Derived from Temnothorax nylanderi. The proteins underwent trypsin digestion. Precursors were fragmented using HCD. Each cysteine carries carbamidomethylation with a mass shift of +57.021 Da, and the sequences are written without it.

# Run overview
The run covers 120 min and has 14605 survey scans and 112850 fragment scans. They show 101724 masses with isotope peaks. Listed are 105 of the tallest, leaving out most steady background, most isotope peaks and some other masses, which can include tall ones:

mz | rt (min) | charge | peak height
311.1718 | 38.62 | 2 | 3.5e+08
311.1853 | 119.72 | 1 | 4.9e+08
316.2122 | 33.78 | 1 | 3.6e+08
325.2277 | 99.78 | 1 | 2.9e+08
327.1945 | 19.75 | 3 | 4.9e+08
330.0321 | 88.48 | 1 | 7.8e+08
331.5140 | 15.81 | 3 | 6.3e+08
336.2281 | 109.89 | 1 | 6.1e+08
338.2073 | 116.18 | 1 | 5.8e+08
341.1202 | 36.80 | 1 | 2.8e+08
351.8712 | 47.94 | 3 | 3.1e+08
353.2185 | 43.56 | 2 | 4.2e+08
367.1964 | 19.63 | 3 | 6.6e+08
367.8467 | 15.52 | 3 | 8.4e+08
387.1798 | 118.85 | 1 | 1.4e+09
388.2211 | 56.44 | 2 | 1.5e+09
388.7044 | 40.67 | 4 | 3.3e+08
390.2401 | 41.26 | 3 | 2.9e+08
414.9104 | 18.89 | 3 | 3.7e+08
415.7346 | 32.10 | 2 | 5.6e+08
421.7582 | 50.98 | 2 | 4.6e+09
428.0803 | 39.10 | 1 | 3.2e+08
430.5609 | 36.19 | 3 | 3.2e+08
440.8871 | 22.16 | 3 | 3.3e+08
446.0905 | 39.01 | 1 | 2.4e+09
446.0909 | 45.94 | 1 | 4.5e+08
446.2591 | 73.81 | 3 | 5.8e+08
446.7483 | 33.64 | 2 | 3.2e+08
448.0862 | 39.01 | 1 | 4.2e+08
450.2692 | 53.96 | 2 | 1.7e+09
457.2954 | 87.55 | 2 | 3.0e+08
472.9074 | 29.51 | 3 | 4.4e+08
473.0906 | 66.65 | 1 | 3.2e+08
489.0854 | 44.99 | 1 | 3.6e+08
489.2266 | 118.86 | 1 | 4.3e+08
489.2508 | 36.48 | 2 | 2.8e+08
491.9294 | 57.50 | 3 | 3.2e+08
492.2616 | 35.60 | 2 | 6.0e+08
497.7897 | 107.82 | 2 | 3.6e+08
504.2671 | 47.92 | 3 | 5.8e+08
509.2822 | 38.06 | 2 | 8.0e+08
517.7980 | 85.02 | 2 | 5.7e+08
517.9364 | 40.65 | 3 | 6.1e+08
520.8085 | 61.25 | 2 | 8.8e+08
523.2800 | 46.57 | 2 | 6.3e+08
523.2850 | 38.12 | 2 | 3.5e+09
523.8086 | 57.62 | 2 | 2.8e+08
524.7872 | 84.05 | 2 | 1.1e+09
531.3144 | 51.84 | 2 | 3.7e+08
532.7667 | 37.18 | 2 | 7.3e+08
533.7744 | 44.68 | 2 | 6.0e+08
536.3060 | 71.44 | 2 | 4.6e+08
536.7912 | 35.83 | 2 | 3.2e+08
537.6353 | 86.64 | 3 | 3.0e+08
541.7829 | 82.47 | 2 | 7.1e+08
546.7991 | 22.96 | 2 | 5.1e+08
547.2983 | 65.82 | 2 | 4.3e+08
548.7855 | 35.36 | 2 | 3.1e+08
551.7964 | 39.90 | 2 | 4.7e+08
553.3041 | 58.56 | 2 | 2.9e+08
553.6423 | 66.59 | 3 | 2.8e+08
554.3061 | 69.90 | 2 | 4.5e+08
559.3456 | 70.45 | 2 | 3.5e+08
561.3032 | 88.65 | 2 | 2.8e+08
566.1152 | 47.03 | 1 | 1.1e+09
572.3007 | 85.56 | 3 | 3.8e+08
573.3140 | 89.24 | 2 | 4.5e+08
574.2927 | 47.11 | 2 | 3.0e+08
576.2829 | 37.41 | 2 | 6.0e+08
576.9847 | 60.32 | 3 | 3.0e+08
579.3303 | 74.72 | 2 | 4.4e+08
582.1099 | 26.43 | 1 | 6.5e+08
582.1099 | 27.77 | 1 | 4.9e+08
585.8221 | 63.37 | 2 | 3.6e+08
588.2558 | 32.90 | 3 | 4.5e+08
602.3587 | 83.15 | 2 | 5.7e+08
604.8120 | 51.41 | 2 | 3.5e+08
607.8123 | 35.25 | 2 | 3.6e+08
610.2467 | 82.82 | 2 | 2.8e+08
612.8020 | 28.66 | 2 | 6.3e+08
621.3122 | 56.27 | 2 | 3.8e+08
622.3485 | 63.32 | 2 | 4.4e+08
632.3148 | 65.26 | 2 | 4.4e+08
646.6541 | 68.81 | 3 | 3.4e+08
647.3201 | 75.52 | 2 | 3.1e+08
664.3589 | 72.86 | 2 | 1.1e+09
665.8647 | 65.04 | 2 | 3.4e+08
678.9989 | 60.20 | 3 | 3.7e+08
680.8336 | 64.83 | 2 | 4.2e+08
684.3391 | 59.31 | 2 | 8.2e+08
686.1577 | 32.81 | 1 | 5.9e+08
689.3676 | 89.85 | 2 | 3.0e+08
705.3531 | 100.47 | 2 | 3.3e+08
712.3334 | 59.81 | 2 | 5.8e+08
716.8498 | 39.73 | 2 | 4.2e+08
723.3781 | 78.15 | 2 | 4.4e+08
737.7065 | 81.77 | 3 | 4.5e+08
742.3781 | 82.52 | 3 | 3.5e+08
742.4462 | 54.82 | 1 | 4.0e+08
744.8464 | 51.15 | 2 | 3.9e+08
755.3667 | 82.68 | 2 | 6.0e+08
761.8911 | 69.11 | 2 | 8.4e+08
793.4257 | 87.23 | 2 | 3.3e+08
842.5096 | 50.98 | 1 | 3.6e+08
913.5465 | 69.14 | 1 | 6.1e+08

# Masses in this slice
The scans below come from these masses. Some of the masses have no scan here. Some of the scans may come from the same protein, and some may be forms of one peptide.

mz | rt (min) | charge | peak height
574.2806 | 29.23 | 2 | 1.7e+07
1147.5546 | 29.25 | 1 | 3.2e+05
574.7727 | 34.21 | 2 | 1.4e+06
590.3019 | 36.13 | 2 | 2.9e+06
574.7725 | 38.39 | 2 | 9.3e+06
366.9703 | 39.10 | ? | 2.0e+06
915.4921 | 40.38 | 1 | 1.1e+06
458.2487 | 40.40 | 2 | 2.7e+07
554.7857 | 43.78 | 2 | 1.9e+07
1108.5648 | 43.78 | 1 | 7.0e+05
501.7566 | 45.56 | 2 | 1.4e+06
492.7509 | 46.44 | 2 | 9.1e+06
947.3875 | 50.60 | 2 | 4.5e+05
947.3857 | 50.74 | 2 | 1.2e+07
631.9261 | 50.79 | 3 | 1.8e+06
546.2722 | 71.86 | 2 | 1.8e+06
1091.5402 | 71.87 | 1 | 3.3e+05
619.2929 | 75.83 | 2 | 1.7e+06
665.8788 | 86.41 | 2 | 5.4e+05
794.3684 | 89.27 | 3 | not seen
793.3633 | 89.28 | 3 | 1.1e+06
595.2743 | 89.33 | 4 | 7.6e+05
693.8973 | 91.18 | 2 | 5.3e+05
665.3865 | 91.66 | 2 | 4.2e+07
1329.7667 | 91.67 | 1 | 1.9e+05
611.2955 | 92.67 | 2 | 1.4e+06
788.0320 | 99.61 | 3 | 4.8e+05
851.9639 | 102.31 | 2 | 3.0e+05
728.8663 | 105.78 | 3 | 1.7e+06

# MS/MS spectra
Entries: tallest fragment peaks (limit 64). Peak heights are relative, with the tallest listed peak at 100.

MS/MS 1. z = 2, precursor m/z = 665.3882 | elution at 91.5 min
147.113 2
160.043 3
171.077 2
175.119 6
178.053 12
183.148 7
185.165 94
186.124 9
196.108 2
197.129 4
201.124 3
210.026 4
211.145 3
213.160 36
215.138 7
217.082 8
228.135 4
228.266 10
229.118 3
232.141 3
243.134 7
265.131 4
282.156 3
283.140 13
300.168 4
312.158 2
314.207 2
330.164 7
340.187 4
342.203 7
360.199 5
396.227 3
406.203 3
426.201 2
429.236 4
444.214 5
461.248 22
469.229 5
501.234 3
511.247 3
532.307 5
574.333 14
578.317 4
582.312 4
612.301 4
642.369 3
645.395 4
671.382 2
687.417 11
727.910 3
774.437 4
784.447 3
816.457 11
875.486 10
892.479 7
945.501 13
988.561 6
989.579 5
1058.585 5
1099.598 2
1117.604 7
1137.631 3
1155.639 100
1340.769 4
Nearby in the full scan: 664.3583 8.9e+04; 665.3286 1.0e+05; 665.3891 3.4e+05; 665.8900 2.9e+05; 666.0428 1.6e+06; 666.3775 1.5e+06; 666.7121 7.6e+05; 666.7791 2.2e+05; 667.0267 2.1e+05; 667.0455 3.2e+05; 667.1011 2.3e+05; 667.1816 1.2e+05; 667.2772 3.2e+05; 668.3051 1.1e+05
Annotation: 147.113 -> y1+, 185.165 -> a2+, 201.124 -> y2-NH3+, 213.160 -> b2+, 314.207 -> a3+, 342.203 -> b3+, 429.236 -> y8-H2O++, 532.307 -> y5+, 645.395 -> y6+, 774.437 -> y7+, 875.486 -> y8+, 988.561 -> y9+, 1099.598 -> y10-H2O+, 1117.604 -> y10+
Sequences that fit:
1. VLELTELNSLAK - almost certain, 99%

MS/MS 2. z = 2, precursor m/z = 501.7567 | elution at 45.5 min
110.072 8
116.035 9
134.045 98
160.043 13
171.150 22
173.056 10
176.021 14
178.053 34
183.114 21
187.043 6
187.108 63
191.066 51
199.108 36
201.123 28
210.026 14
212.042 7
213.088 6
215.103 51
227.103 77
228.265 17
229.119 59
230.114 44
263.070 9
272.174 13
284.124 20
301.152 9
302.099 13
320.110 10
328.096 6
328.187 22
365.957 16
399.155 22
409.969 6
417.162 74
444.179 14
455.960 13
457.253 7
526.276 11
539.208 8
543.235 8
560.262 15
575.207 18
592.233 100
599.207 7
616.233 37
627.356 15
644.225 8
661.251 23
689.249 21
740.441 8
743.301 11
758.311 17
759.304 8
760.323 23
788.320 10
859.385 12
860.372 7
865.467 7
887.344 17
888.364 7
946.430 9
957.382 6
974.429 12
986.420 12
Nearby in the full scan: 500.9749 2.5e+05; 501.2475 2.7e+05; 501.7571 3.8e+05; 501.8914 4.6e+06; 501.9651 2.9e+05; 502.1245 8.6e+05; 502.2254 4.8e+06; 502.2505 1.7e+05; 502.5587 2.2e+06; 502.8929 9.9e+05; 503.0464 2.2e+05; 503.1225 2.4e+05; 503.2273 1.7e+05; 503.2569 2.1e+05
Annotation: 263.070 -> b2+, 272.174 -> y2+, 627.356 -> y5+, 740.441 -> y6+
Sequences that fit:
1. M[+15.9949]DLNQLPR - highly likely, 90%

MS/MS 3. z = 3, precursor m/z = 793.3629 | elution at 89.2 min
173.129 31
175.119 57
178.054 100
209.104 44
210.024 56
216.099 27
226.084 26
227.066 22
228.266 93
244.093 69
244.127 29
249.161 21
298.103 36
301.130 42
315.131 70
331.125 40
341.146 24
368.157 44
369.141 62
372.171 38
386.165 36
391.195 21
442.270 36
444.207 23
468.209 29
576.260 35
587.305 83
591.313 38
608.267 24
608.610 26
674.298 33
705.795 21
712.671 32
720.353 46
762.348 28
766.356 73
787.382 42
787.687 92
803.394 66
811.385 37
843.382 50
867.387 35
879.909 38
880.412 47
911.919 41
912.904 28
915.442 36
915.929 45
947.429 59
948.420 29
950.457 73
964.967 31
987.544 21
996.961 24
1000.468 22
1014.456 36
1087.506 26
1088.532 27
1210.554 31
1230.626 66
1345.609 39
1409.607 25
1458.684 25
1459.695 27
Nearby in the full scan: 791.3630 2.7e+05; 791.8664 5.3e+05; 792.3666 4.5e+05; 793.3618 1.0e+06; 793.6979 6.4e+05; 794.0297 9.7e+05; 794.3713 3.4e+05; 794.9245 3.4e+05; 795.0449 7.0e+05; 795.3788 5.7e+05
Annotation: 175.119 -> y1+, 209.104 -> internal-AH, 216.099 -> a2+, 226.084 -> b2-H2O+, 227.066 -> b2-NH3+, 244.093 -> b2+, 244.127 -> y4-NH3++, 298.103 -> b3-NH3+, 301.130 -> internal-HY, 315.131 -> b3+, 368.157 -> b4-H2O+, 369.141 -> b4-NH3+, 386.165 -> b4+, 391.195 -> y3+, 468.209 -> b5-NH3+, 576.260 -> y9++, 591.313 -> y5+, 674.298 -> b12-NH3++, 720.353 -> y6+, 787.687 -> parent-NH3+++, 803.394 -> y7-CH4SO+, 811.385 -> y13-CH4SO++, 843.382 -> y13++, 867.387 -> y7+, 879.909 -> y14-CH4SO++, 880.412 -> y14-CH4SO++ M+1, 911.919 -> y14++, 947.429 -> y15++, 950.457 -> y8-CH4SO+, 964.967 -> y16-CH4SO++, 996.961 -> y16++, 1014.456 -> y8+, 1210.554 -> b11-NH3+, 1345.609 -> y11-CH4SO+, 1409.607 -> y11+, 1458.684 -> y12-CH4SO+, 1459.695 -> y12-CH4SO+ M+1
Sequences that fit:
1. QDAAVAHYIEEHFM[+15.9949]ESLSER - almost certain, 99%

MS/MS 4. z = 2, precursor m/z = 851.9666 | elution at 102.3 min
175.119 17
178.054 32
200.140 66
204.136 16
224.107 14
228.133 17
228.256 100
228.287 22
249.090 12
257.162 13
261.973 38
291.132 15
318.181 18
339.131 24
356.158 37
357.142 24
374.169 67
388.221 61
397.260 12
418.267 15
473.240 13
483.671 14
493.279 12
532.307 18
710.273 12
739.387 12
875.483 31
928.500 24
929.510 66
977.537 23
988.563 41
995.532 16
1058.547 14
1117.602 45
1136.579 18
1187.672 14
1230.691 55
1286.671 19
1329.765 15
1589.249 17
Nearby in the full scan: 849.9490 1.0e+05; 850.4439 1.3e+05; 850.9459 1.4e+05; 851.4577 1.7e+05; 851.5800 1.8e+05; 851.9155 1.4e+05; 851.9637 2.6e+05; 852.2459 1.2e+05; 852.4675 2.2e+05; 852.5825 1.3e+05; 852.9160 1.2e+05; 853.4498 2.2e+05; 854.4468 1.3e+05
Relative to scan 1, the neutral mass is about 373.16 Da heavier. Shared peaks include scan 1's y5+, y8+, y9+ and y10+.
Annotation: 200.140 -> y2-H2O+, 228.133 -> internal-LN, 356.158 -> b3-H2O+, 357.142 -> b3-NH3+, 374.169 -> b3+, 418.267 -> y4+, 473.240 -> b4+, 532.307 -> y5+, 875.483 -> y8+, 929.510 -> b8+, 988.563 -> y9+, 1058.547 -> b9+, 1117.602 -> y10+, 1230.691 -> y11+, 1329.765 -> y12+
Sequences that fit:
1. DSK[+43.0058]VLELTELNSLAK - more likely than not, 80%
2. [+43.0058]-DSKVLELTELNSLAK - less likely, 5%
The fragments leave the site open.

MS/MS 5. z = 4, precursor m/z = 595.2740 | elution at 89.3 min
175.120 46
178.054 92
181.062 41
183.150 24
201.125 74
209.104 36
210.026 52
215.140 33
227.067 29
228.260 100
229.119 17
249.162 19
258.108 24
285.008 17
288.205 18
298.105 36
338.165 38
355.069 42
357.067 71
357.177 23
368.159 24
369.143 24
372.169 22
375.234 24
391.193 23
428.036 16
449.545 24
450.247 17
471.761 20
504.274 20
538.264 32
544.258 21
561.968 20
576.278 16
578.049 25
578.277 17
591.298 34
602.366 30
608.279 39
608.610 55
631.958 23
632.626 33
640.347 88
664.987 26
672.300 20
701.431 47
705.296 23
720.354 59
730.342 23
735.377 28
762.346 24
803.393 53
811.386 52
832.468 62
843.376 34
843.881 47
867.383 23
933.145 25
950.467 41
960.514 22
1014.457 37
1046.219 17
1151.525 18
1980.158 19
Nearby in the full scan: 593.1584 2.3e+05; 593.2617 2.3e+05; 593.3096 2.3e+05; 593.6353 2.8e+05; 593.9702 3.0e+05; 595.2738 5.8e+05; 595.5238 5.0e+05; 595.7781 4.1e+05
The same neutral mass as scan 3, in a different charge state and at about the same time. The peaks in common include scan 3's y1+, y3+, y6+, y7+, y8+ and y13++.
Annotation: 175.120 -> y1+, 227.067 -> b2-NH3+, 258.108 -> internal-DAA, 298.105 -> b3-NH3+, 338.165 -> b7-H2O++, 357.177 -> internal-DAAV, 368.159 -> b4-H2O+, 369.143 -> b4-NH3+, 372.169 -> internal-AHY, 391.193 -> y3+, 504.274 -> y4+, 538.264 -> b6-H2O+, 591.298 -> y5+, 608.279 -> y14+++, 608.610 -> y14+++ M+1, 631.958 -> y15+++, 664.987 -> y16+++, 705.296 -> y11++, 720.354 -> y6+, 803.393 -> y7-CH4SO+, 843.376 -> y13++, 843.881 -> y13++ M+1, 867.383 -> y7+, 1014.457 -> y8+, 1151.525 -> y9+
Sequences that fit:
1. QDAAVAHYIEEHFM[+15.9949]ESLSER - almost certain, 99%

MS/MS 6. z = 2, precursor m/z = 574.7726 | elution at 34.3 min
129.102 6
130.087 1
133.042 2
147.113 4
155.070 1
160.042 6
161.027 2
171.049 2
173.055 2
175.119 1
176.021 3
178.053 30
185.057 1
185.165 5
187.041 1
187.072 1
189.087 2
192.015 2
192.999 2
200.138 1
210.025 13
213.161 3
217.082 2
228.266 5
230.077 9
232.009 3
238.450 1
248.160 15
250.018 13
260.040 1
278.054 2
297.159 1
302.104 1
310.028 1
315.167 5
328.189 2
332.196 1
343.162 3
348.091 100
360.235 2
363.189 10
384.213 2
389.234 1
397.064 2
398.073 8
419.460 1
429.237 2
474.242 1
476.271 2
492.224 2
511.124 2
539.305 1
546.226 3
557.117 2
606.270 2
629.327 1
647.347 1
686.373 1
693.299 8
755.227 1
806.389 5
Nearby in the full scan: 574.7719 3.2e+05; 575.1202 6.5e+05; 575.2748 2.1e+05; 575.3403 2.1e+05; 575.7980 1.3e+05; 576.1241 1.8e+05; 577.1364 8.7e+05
Annotation: 129.102 -> y1-H2O+, 130.087 -> y1-NH3+, 147.113 -> y1+, 173.055 -> b2+, 200.138 -> y2-H2O+, 230.077 -> b3+, 315.167 -> y3-NH3+, 332.196 -> y3+, 343.162 -> b4+, 492.224 -> y4+, 606.270 -> y5+, 693.299 -> y6+, 806.389 -> y7+
Sequences that fit:
1. N[+0.9840]GGLISNCNAK - highly likely, 90%

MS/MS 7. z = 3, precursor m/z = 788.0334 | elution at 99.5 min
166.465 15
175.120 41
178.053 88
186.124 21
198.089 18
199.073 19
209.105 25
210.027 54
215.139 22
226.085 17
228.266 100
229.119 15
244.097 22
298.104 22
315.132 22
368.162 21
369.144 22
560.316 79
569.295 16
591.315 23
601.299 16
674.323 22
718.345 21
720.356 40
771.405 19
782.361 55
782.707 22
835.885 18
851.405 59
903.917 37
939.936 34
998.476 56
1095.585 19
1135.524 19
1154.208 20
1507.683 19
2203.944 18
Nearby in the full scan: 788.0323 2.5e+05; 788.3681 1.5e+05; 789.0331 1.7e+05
Compared with scan 3, the neutral mass is about 15.99 Da lighter. The peaks in common include scan 3's b2+, b3+, y1+, y5+ and y6+. Shifted by that mass, divided by the ion's charge: that scan's y7+ to 851.405, y8+ to 998.476, y14++ to 903.917.
Annotation: 175.120 -> y1+, 226.085 -> b2-H2O+, 244.097 -> b2+, 298.104 -> b3-NH3+, 315.132 -> b3+, 368.162 -> b4-H2O+, 369.144 -> b4-NH3+, 591.315 -> y5+, 720.356 -> y6+, 782.361 -> parent-NH3+++, 851.405 -> y7+, 903.917 -> y14++, 998.476 -> y8+, 1135.524 -> y9+
Sequences that fit:
1. QDAAVAHYIEEHFMESLSER - highly likely, 90%

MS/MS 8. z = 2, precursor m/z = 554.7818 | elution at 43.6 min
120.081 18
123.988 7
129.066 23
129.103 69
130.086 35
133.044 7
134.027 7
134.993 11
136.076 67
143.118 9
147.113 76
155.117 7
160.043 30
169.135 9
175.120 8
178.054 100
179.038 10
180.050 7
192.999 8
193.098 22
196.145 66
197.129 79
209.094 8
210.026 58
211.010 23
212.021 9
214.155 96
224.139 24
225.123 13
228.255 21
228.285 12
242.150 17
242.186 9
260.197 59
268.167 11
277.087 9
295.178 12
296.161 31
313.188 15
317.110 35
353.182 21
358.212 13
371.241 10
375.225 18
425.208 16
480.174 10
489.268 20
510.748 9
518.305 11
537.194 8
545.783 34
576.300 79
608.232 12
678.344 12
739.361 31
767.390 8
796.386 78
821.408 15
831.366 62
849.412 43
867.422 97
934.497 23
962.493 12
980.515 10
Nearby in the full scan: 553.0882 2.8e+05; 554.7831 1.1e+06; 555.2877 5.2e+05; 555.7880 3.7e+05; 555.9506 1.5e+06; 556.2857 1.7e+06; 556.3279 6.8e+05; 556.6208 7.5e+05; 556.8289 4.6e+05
Annotation: 129.066 -> internal-AG, 129.103 -> y1-H2O+, 130.086 -> y1-NH3+, 136.076 -> imm(Y), 147.113 -> y1+, 214.155 -> a2+, 224.139 -> b2-H2O+, 225.123 -> b2-NH3+, 242.150 -> b2+, 242.186 -> y2-H2O+, 260.197 -> y2+, 295.178 -> b3-H2O+, 296.161 -> b3-NH3+, 313.188 -> b3+, 317.110 -> internal-SND, 353.182 -> b4-NH3+, 375.225 -> y3+, 425.208 -> y8-H2O++, 480.174 -> internal-YSND, 489.268 -> y4+, 545.783 -> parent-H2O++, 576.300 -> y5+, 739.361 -> y6+, 796.386 -> y7+, 831.366 -> b8-H2O+, 849.412 -> y8-H2O+, 867.422 -> y8+, 962.493 -> y9-H2O+, 980.515 -> y9+
Sequences that fit:
1. QLAGYSNDLK - highly likely, 90%

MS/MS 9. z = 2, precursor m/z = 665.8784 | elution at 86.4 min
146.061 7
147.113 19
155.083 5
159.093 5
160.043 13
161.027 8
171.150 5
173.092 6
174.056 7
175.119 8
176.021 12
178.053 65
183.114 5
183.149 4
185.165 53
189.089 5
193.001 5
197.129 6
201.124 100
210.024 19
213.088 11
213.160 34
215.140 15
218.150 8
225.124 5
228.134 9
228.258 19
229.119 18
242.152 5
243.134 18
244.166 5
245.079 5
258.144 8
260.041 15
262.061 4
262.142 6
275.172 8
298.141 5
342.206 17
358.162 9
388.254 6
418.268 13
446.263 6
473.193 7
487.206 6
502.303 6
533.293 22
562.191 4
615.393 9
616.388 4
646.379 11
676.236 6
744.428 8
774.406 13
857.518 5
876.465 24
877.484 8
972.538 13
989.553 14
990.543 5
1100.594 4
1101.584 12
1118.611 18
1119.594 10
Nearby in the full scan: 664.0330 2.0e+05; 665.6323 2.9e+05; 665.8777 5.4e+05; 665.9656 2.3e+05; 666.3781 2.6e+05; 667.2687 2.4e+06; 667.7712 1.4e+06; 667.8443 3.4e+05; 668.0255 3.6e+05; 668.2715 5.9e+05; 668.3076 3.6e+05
Against scan 1, this peptide measures about 0.98 Da heavier. The peaks in common include scan 1's b2+, b3+ and y1+. Moved by the same mass: scan 1's y5+ to 533.293, y6+ to 646.379, y8+ to 876.465, y9+ to 989.553.
Annotation: 147.113 -> y1+, 185.165 -> a2+, 197.129 -> internal-LT-H2O, 201.124 -> y2-NH3+, 213.160 -> b2+, 215.140 -> internal-LT, 218.150 -> y2+, 225.124 -> internal-LE-H2O, 229.119 -> internal-LN[+0.9840], 243.134 -> internal-LE, 342.206 -> b3+, 358.162 -> internal-ELN[+0.9840], 418.268 -> y4+, 533.293 -> y5+, 646.379 -> y6+, 876.465 -> y8+, 972.538 -> y9-NH3+, 989.553 -> y9+, 1100.594 -> y10-H2O+
Sequences that fit:
1. VLELTELN[+0.9840]SLAK - almost certain, 99%

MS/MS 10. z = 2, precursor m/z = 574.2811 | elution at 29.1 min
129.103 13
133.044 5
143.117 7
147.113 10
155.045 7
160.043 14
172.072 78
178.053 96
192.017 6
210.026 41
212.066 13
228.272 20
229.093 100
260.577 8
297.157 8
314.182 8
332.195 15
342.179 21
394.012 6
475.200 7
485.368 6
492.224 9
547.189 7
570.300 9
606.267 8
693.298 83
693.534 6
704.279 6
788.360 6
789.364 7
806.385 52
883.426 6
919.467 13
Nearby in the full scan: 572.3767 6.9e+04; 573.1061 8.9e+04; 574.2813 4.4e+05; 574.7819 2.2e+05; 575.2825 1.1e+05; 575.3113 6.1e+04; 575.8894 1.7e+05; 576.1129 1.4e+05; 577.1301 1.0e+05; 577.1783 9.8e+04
Compared with scan 6, this peptide measures about 0.98 Da lighter. The peaks in common include that scan's y1+, y3+, y4+, y5+, y6+ and y7+. Moved by the same mass: that scan's b2+ to 172.072, b3+ to 229.093, b4+ to 342.179.
Annotation: 129.103 -> y1-H2O+, 133.044 -> imm(C(cam)), 147.113 -> y1+, 155.045 -> b2-NH3+, 172.072 -> b2+, 212.066 -> b3-NH3+, 229.093 -> b3+, 314.182 -> y3-H2O+, 332.195 -> y3+, 342.179 -> b4+, 475.200 -> y4-NH3+, 492.224 -> y4+, 606.267 -> y5+, 693.298 -> y6+, 789.364 -> y7-NH3+, 806.385 -> y7+, 919.467 -> y8+
Sequences that fit:
1. NGGLISNCNAK - almost certain, 99%

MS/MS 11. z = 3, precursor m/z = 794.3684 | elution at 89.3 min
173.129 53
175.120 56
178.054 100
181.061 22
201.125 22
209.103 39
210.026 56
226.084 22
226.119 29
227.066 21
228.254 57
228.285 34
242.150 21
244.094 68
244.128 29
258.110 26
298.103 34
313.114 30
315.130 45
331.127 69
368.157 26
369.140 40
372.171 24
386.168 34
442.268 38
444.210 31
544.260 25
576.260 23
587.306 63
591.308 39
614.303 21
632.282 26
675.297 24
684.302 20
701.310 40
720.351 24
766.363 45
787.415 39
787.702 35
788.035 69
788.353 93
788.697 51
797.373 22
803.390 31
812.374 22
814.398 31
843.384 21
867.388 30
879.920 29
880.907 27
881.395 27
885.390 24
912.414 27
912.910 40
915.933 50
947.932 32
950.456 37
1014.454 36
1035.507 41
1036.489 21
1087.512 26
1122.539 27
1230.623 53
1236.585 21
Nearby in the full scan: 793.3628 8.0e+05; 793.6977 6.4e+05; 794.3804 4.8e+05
Annotation: 175.120 -> y1+, 226.084 -> b2-H2O+, 227.066 -> b2-NH3+, 242.150 -> internal-AAV, 244.094 -> b2+, 244.128 -> y4-NH3++, 258.110 -> internal-DAA, 298.103 -> b3-NH3+, 315.130 -> b3+, 368.157 -> b4-H2O+, 369.140 -> b4-NH3+, 386.168 -> b4+, 544.260 -> y9-CH4SO++, 576.260 -> y9++, 591.308 -> y5+, 720.351 -> y6+, 803.390 -> y7-CH4SO+, 843.384 -> y13++, 867.388 -> y7+, 885.390 -> b15-H2O++, 950.456 -> y8-CH4SO+, 1014.454 -> y8+, 1087.512 -> y9-CH4SO+
Sequences that fit:
1. QDAAVAHYIEEHFM[+15.9949]ESLSER via the M+3 peak - almost certain, 99%

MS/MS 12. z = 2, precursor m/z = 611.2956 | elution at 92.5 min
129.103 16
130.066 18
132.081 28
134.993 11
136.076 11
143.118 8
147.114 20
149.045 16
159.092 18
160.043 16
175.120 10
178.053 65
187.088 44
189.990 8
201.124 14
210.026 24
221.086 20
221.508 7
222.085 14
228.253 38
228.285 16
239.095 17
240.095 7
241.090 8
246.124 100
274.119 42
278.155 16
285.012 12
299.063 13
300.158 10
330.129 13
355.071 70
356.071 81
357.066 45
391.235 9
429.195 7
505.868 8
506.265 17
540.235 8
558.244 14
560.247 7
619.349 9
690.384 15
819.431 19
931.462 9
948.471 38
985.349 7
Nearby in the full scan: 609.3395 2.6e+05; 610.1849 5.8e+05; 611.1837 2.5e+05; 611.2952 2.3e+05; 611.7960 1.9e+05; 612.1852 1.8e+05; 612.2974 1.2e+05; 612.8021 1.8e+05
Annotation: 129.103 -> y1-H2O+, 147.114 -> y1+, 159.092 -> imm(W), 246.124 -> a2+, 274.119 -> b2+, 278.155 -> y2+, 300.158 -> internal-AID, 330.129 -> internal-EEA, 391.235 -> y3+, 429.195 -> internal-EAID, 506.265 -> y4+, 619.349 -> y5+, 690.384 -> y6+, 819.431 -> y7+, 948.471 -> y8+
Sequences that fit:
1. SWEEAIDLMK - almost certain, 99%

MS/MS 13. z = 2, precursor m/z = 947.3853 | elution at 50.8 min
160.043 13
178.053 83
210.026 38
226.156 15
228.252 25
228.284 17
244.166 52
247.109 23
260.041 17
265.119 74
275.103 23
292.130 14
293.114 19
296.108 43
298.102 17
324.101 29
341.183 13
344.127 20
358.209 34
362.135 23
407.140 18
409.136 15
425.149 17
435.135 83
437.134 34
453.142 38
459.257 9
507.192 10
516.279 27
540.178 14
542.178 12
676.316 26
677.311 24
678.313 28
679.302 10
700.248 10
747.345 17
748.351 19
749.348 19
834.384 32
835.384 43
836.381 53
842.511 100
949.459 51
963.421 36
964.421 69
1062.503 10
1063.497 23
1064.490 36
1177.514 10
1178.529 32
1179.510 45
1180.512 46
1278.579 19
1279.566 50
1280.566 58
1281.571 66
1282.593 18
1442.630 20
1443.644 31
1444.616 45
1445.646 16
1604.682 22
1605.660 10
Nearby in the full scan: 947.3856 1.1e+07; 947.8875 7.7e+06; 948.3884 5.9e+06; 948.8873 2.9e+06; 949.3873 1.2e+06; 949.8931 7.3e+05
Annotation: 226.156 -> y2-H2O+, 244.166 -> y2+, 265.119 -> a2+, 275.103 -> b2-H2O+, 293.114 -> b2+, 341.183 -> y3-NH3+, 358.209 -> y3+, 425.149 -> a3+, 435.135 -> b3-H2O+, 453.142 -> b3+, 459.257 -> y4+, 516.279 -> y5+, 540.178 -> internal-CYTD, 676.316 -> y6+, 747.345 -> y7+, 834.384 -> y8+, 963.421 -> y9+, 1062.503 -> y10+, 1177.514 -> y11+, 1278.579 -> y12+
Sequences that fit:
1. EYCYTDVESACGTNPK - almost certain, 99%

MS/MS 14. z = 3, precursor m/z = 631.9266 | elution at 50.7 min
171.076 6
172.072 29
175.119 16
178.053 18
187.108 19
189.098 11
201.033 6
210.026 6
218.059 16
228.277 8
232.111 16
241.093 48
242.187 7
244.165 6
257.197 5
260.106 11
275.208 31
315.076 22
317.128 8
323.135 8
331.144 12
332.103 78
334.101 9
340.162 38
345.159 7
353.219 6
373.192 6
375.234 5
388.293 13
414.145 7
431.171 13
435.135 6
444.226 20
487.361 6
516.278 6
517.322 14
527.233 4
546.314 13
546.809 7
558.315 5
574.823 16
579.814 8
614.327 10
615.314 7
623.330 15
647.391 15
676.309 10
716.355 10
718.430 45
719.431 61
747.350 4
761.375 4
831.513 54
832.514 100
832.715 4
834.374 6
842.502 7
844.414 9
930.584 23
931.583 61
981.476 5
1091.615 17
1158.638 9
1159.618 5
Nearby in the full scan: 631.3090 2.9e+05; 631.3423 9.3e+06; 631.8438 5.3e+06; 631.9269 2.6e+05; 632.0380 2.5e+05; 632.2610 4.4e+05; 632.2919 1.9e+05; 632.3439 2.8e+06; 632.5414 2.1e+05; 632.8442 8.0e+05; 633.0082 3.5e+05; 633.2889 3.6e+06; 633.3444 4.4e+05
Same neutral mass as scan 13, in a different charge state and at about the same time. Shared peaks include scan 13's y2+, y5+, y6+, y7+ and y8+.
Annotation: 244.165 -> y2+, 435.135 -> b3-H2O+, 516.278 -> y5+, 676.309 -> y6+, 747.350 -> y7+, 834.374 -> y8+
Sequences that fit:
1. EYCYTDVESACGTNPK - more likely than not, 75%

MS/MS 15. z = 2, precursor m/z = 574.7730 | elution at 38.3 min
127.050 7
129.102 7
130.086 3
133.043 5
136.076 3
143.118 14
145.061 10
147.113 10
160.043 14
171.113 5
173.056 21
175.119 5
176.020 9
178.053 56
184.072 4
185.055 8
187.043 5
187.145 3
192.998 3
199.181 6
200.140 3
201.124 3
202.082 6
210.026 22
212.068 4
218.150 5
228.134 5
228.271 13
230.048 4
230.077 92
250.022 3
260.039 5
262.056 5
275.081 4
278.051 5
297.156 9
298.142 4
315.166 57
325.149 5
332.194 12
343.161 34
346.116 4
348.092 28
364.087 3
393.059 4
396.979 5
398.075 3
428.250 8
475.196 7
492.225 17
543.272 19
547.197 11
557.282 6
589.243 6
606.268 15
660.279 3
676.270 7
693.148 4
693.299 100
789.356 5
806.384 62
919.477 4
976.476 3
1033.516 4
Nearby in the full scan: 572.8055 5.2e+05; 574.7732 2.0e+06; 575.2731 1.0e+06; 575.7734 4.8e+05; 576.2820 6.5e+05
Same precursor as scan 6, but 4 min later. The peaks in common include scan 6's b3+, b4+, y1+, y3+, y4+, y5+, y6+ and y7+.
Annotation: 129.102 -> y1-H2O+, 130.086 -> y1-NH3+, 133.043 -> imm(C(cam)), 143.118 -> internal-GL-CO, 145.061 -> a2+, 147.113 -> y1+, 171.113 -> internal-GL, 173.056 -> b2+, 200.140 -> y2-H2O+, 201.124 -> y2-NH3+, 202.082 -> a3+, 212.068 -> b3-H2O+, 218.150 -> y2+, 228.134 -> internal-GGL, 230.077 -> b3+, 275.081 -> internal-NC, 315.166 -> y3-NH3+, 325.149 -> b4-H2O+, 332.194 -> y3+, 343.161 -> b4+, 346.116 -> internal-CNA, 428.250 -> internal-LISN, 475.196 -> y4-NH3+, 492.225 -> y4+, 543.272 -> b6+, 589.243 -> y5-NH3+, 606.268 -> y5+, 676.270 -> y6-NH3+, 693.299 -> y6+, 789.356 -> y7-NH3+, 806.384 -> y7+, 919.477 -> y8+, 1033.516 -> y10+
Sequences that fit:
1. N[+0.9840]GGLISNCNAK - almost certain, 99%

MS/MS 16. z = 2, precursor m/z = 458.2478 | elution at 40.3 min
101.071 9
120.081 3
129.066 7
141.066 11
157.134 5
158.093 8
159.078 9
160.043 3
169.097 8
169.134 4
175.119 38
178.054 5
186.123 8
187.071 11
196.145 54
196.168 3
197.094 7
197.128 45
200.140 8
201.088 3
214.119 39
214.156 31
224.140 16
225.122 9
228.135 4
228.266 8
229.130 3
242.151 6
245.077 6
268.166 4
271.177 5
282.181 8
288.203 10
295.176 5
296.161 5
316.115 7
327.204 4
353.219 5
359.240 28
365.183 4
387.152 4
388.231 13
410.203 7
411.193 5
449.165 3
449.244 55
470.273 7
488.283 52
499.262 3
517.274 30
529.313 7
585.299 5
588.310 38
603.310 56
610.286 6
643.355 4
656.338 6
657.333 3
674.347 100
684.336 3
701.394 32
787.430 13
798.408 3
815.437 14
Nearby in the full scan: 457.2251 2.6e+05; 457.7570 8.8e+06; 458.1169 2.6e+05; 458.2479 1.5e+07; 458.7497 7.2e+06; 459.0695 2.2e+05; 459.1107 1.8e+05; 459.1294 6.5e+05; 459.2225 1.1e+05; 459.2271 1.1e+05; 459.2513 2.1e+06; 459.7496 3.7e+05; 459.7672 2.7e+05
Annotation: 101.071 -> a1+, 158.093 -> y1-NH3+, 159.078 -> internal-AD-CO, 175.119 -> y1+, 187.071 -> internal-AD, 201.088 -> internal-EA, 214.156 -> a2+, 224.140 -> b2-H2O+, 225.122 -> b2-NH3+, 242.151 -> b2+, 245.077 -> internal-DE, 271.177 -> y2-NH3+, 288.203 -> y2+, 295.176 -> b3-H2O+, 296.161 -> b3-NH3+, 316.115 -> internal-ADE, 359.240 -> y3+, 387.152 -> internal-ADEA, 410.203 -> b4-H2O+, 449.244 -> parent-H2O++, 470.273 -> y4-H2O+, 488.283 -> y4+, 585.299 -> y5-H2O+, 603.310 -> y5+, 610.286 -> b6-H2O+, 656.338 -> y6-H2O+, 674.347 -> y6+, 787.430 -> y7+
Sequences that fit:
1. QLADEALR - almost certain, 99%

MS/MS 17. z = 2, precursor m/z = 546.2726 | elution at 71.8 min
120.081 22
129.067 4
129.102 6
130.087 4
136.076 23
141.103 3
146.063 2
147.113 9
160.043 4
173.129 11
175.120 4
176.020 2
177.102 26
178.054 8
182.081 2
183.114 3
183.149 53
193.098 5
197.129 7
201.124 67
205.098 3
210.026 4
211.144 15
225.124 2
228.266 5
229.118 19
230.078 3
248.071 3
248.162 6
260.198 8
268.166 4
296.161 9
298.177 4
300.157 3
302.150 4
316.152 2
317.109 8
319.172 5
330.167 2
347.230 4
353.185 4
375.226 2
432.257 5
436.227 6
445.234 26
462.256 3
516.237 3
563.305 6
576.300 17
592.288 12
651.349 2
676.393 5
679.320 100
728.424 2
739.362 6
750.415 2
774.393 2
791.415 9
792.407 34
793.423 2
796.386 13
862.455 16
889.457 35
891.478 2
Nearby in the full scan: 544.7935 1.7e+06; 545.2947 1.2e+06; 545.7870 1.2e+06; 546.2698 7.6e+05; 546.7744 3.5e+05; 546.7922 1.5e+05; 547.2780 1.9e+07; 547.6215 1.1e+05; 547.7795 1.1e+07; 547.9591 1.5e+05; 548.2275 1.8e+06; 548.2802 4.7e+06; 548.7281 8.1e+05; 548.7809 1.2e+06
Relative to scan 8, this peptide measures about 17.02 Da lighter. Shared peaks include that scan's y1+, y2+, y3+, y5+, y6+ and y7+. Shifted by that mass: scan 8's b3+ to 296.161.
Annotation: 129.102 -> y1-H2O+, 130.087 -> y1-NH3+, 136.076 -> imm(Y), 147.113 -> y1+, 197.129 -> a2+, 225.124 -> b2+, 260.198 -> y2+, 268.166 -> a3+, 296.161 -> b3+, 353.185 -> b4+, 375.226 -> y3+, 576.300 -> y5+, 739.362 -> y6+, 796.386 -> y7+
Sequences that fit:
1. [-17.0265]-QLAGYSNDLK - almost certain, 99%

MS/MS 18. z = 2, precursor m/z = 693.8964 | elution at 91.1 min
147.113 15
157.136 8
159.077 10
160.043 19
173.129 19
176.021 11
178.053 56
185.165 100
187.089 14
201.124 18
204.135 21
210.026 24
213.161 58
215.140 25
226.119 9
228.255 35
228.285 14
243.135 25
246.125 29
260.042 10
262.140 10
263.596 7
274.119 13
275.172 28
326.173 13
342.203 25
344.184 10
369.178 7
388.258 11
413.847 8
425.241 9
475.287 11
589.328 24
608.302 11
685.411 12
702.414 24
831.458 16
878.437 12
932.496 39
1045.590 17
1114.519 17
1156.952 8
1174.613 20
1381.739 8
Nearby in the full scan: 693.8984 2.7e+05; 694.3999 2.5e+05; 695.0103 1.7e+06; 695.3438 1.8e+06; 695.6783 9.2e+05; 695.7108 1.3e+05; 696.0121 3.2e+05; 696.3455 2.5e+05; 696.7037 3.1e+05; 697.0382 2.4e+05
Annotation: nothing assigned
Sequences that fit: no peptide assigned

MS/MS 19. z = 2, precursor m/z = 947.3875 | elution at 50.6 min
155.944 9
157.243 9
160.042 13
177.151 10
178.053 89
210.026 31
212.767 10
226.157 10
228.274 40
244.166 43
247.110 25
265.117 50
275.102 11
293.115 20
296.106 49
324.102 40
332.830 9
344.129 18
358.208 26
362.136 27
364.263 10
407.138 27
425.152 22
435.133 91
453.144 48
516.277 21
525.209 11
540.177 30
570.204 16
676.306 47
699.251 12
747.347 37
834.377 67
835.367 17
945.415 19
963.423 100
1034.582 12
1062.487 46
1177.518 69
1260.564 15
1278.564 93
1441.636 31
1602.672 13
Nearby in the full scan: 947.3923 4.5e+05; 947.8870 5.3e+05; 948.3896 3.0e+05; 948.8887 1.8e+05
Same precursor as scan 13 and at about the same time. Recurring here: scan 13's y5+, y6+, y7+, y8+, y9+, y10+, y11+ and y12+.
Annotation: 226.157 -> y2-H2O+, 244.166 -> y2+, 265.117 -> a2+, 275.102 -> b2-H2O+, 293.115 -> b2+, 296.106 -> internal-YC-CO, 324.102 -> internal-YC, 358.208 -> y3+, 425.152 -> a3+, 435.133 -> b3-H2O+, 453.144 -> b3+, 516.277 -> y5+, 540.177 -> internal-CYTD, 676.306 -> y6+, 699.251 -> b5-H2O+, 747.347 -> y7+, 834.377 -> y8+, 945.415 -> y9-H2O+, 963.423 -> y9+, 1062.487 -> y10+, 1177.518 -> y11+, 1260.564 -> y12-H2O+, 1278.564 -> y12+, 1441.636 -> y13+
Sequences that fit:
1. EYCYTDVESACGTNPK - almost certain, 99%

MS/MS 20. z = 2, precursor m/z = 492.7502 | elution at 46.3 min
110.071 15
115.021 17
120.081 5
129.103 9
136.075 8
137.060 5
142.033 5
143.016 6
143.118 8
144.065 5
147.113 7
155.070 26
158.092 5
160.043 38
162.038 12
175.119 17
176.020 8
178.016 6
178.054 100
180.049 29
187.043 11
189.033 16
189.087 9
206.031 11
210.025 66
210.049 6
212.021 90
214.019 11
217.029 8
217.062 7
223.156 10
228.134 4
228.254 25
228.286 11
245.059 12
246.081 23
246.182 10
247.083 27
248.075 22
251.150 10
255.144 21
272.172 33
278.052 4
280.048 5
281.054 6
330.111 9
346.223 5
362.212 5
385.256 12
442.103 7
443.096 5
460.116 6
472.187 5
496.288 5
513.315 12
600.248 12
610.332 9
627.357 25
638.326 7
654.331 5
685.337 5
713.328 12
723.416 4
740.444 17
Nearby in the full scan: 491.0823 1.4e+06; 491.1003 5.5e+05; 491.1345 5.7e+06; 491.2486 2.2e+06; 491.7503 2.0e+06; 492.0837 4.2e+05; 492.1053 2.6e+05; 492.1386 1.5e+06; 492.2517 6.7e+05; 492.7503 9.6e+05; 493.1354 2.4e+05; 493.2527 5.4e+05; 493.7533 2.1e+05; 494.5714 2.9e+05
Compared with scan 2, this peptide measures about 18.01 Da lighter. Recurring here: that scan's y2+, y5+ and y6+. Shifted by that mass: that scan's b2+ to 245.059.
Annotation: 158.092 -> y1-NH3+, 175.119 -> y1+, 217.062 -> a2+, 245.059 -> b2+, 255.144 -> y2-NH3+, 272.172 -> y2+, 362.212 -> y6-NH3++, 385.256 -> y3+, 472.187 -> b4+, 496.288 -> y4-NH3+, 513.315 -> y4+, 600.248 -> b5+, 610.332 -> y5-NH3+, 627.357 -> y5+, 685.337 -> a6+, 713.328 -> b6+, 723.416 -> y6-NH3+, 740.444 -> y6+
Sequences that fit:
1. M[+15.9949]D[-18.0106]LNQLPR - highly likely, 90%

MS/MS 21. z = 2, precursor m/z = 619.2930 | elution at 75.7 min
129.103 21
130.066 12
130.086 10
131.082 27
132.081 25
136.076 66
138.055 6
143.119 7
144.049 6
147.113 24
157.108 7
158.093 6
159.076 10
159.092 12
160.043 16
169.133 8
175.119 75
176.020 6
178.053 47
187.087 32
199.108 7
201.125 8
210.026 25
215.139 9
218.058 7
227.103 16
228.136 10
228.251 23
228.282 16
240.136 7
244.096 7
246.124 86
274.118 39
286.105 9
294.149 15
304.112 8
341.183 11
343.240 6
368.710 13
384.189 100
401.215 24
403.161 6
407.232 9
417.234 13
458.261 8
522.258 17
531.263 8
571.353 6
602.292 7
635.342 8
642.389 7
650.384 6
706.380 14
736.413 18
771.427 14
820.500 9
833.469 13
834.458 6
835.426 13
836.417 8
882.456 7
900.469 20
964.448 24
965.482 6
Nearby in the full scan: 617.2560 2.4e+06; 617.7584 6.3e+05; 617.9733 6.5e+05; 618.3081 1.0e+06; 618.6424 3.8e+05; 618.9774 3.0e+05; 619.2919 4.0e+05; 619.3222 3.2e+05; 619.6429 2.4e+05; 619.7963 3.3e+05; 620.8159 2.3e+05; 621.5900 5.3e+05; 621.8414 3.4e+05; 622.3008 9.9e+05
Relative to scan 12, the neutral mass is about 15.99 Da heavier. Shared peaks include scan 12's b2+ and y1+. Shifted by that mass: scan 12's y2+ to 294.149, y3+ to 407.232, y4+ to 522.258, y5+ to 635.342, y6+ to 706.380.
Annotation: 129.103 -> y1-H2O+, 130.086 -> y1-NH3+, 147.113 -> y1+, 159.092 -> imm(W), 246.124 -> a2+, 274.118 -> b2+, 294.149 -> y2+, 403.161 -> b3+, 407.232 -> y3+, 458.261 -> y4-CH4SO+, 522.258 -> y4+, 635.342 -> y5+, 706.380 -> y6+, 771.427 -> y7-CH4SO+, 835.426 -> y7+, 900.469 -> y8-CH4SO+
Sequences that fit:
1. SWEEAIDLM[+15.9949]K - almost certain, 99%

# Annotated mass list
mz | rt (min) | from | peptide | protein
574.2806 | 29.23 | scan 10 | NGGLISNCNAK | Ferritin (A0A6J1QM27)
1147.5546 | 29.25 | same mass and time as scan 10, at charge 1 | NGGLISNCNAK | Ferritin (A0A6J1QM27)
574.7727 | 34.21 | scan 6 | N[+0.9840]GGLISNCNAK | Ferritin (A0A6J1QM27)
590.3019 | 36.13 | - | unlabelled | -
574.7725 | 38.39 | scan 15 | N[+0.9840]GGLISNCNAK | Ferritin (A0A6J1QM27)
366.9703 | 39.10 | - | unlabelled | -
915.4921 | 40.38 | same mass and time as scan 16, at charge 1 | QLADEALR | Ferritin (A0A6J1QM27)
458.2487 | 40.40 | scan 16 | QLADEALR | Ferritin (A0A6J1QM27)
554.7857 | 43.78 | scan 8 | QLAGYSNDLK | Ferritin (A0A6J1QM27)
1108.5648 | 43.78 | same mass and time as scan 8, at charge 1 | QLAGYSNDLK | Ferritin (A0A6J1QM27)
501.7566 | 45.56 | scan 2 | M[+15.9949]DLNQLPR | Ferritin (A0A6J1QM27)
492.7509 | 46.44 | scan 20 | M[+15.9949]D[-18.0106]LNQLPR | Ferritin (A0A6J1QM27)
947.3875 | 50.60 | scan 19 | EYCYTDVESACGTNPK | Ferritin (A0A6J1QM27)
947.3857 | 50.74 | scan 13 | EYCYTDVESACGTNPK | Ferritin (A0A6J1QM27)
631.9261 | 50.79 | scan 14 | EYCYTDVESACGTNPK (uncertain) | Ferritin (A0A6J1QM27), if the peptide is right
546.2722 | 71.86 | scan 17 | [-17.0265]-QLAGYSNDLK | Ferritin (A0A6J1QM27)
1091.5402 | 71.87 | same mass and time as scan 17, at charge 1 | [-17.0265]-QLAGYSNDLK | Ferritin (A0A6J1QM27)
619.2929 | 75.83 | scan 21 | SWEEAIDLM[+15.9949]K | Ferritin (A0A6J1QM27)
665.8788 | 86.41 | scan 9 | VLELTELN[+0.9840]SLAK | Ferritin (A0A6J1QM27)
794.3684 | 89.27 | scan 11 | QDAAVAHYIEEHFM[+15.9949]ESLSER via the M+3 peak | Ferritin (A0A6J1QM27)
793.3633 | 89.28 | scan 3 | QDAAVAHYIEEHFM[+15.9949]ESLSER | Ferritin (A0A6J1QM27)
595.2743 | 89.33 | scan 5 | QDAAVAHYIEEHFM[+15.9949]ESLSER | Ferritin (A0A6J1QM27)
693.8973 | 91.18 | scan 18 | unlabelled | -
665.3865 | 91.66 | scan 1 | VLELTELNSLAK | Ferritin (A0A6J1QM27)
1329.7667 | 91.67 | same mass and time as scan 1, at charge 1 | VLELTELNSLAK | Ferritin (A0A6J1QM27)
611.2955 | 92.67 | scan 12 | SWEEAIDLMK | Ferritin (A0A6J1QM27)
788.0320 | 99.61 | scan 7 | QDAAVAHYIEEHFMESLSER | Ferritin (A0A6J1QM27)
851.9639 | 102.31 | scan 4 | DSK[+43.0058]VLELTELNSLAK (site uncertain) | Ferritin (A0A6J1QM27)
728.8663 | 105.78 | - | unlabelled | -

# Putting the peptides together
- Scans 1, 2, 3, 4, 5, 6, 7, 8, 9, 10, 11, 12, 13, 15, 16, 17, 19, 20 and 21: 9 peptides of Ferritin (LOC112462124, A0A6J1QM27, Temnothorax curvispinosus). These scans cover residues 17-43, 96-105, 114-121, 128-142, 149-156, 167-186 and 189-198 of its 221 residues. Scan 14 may belong here too.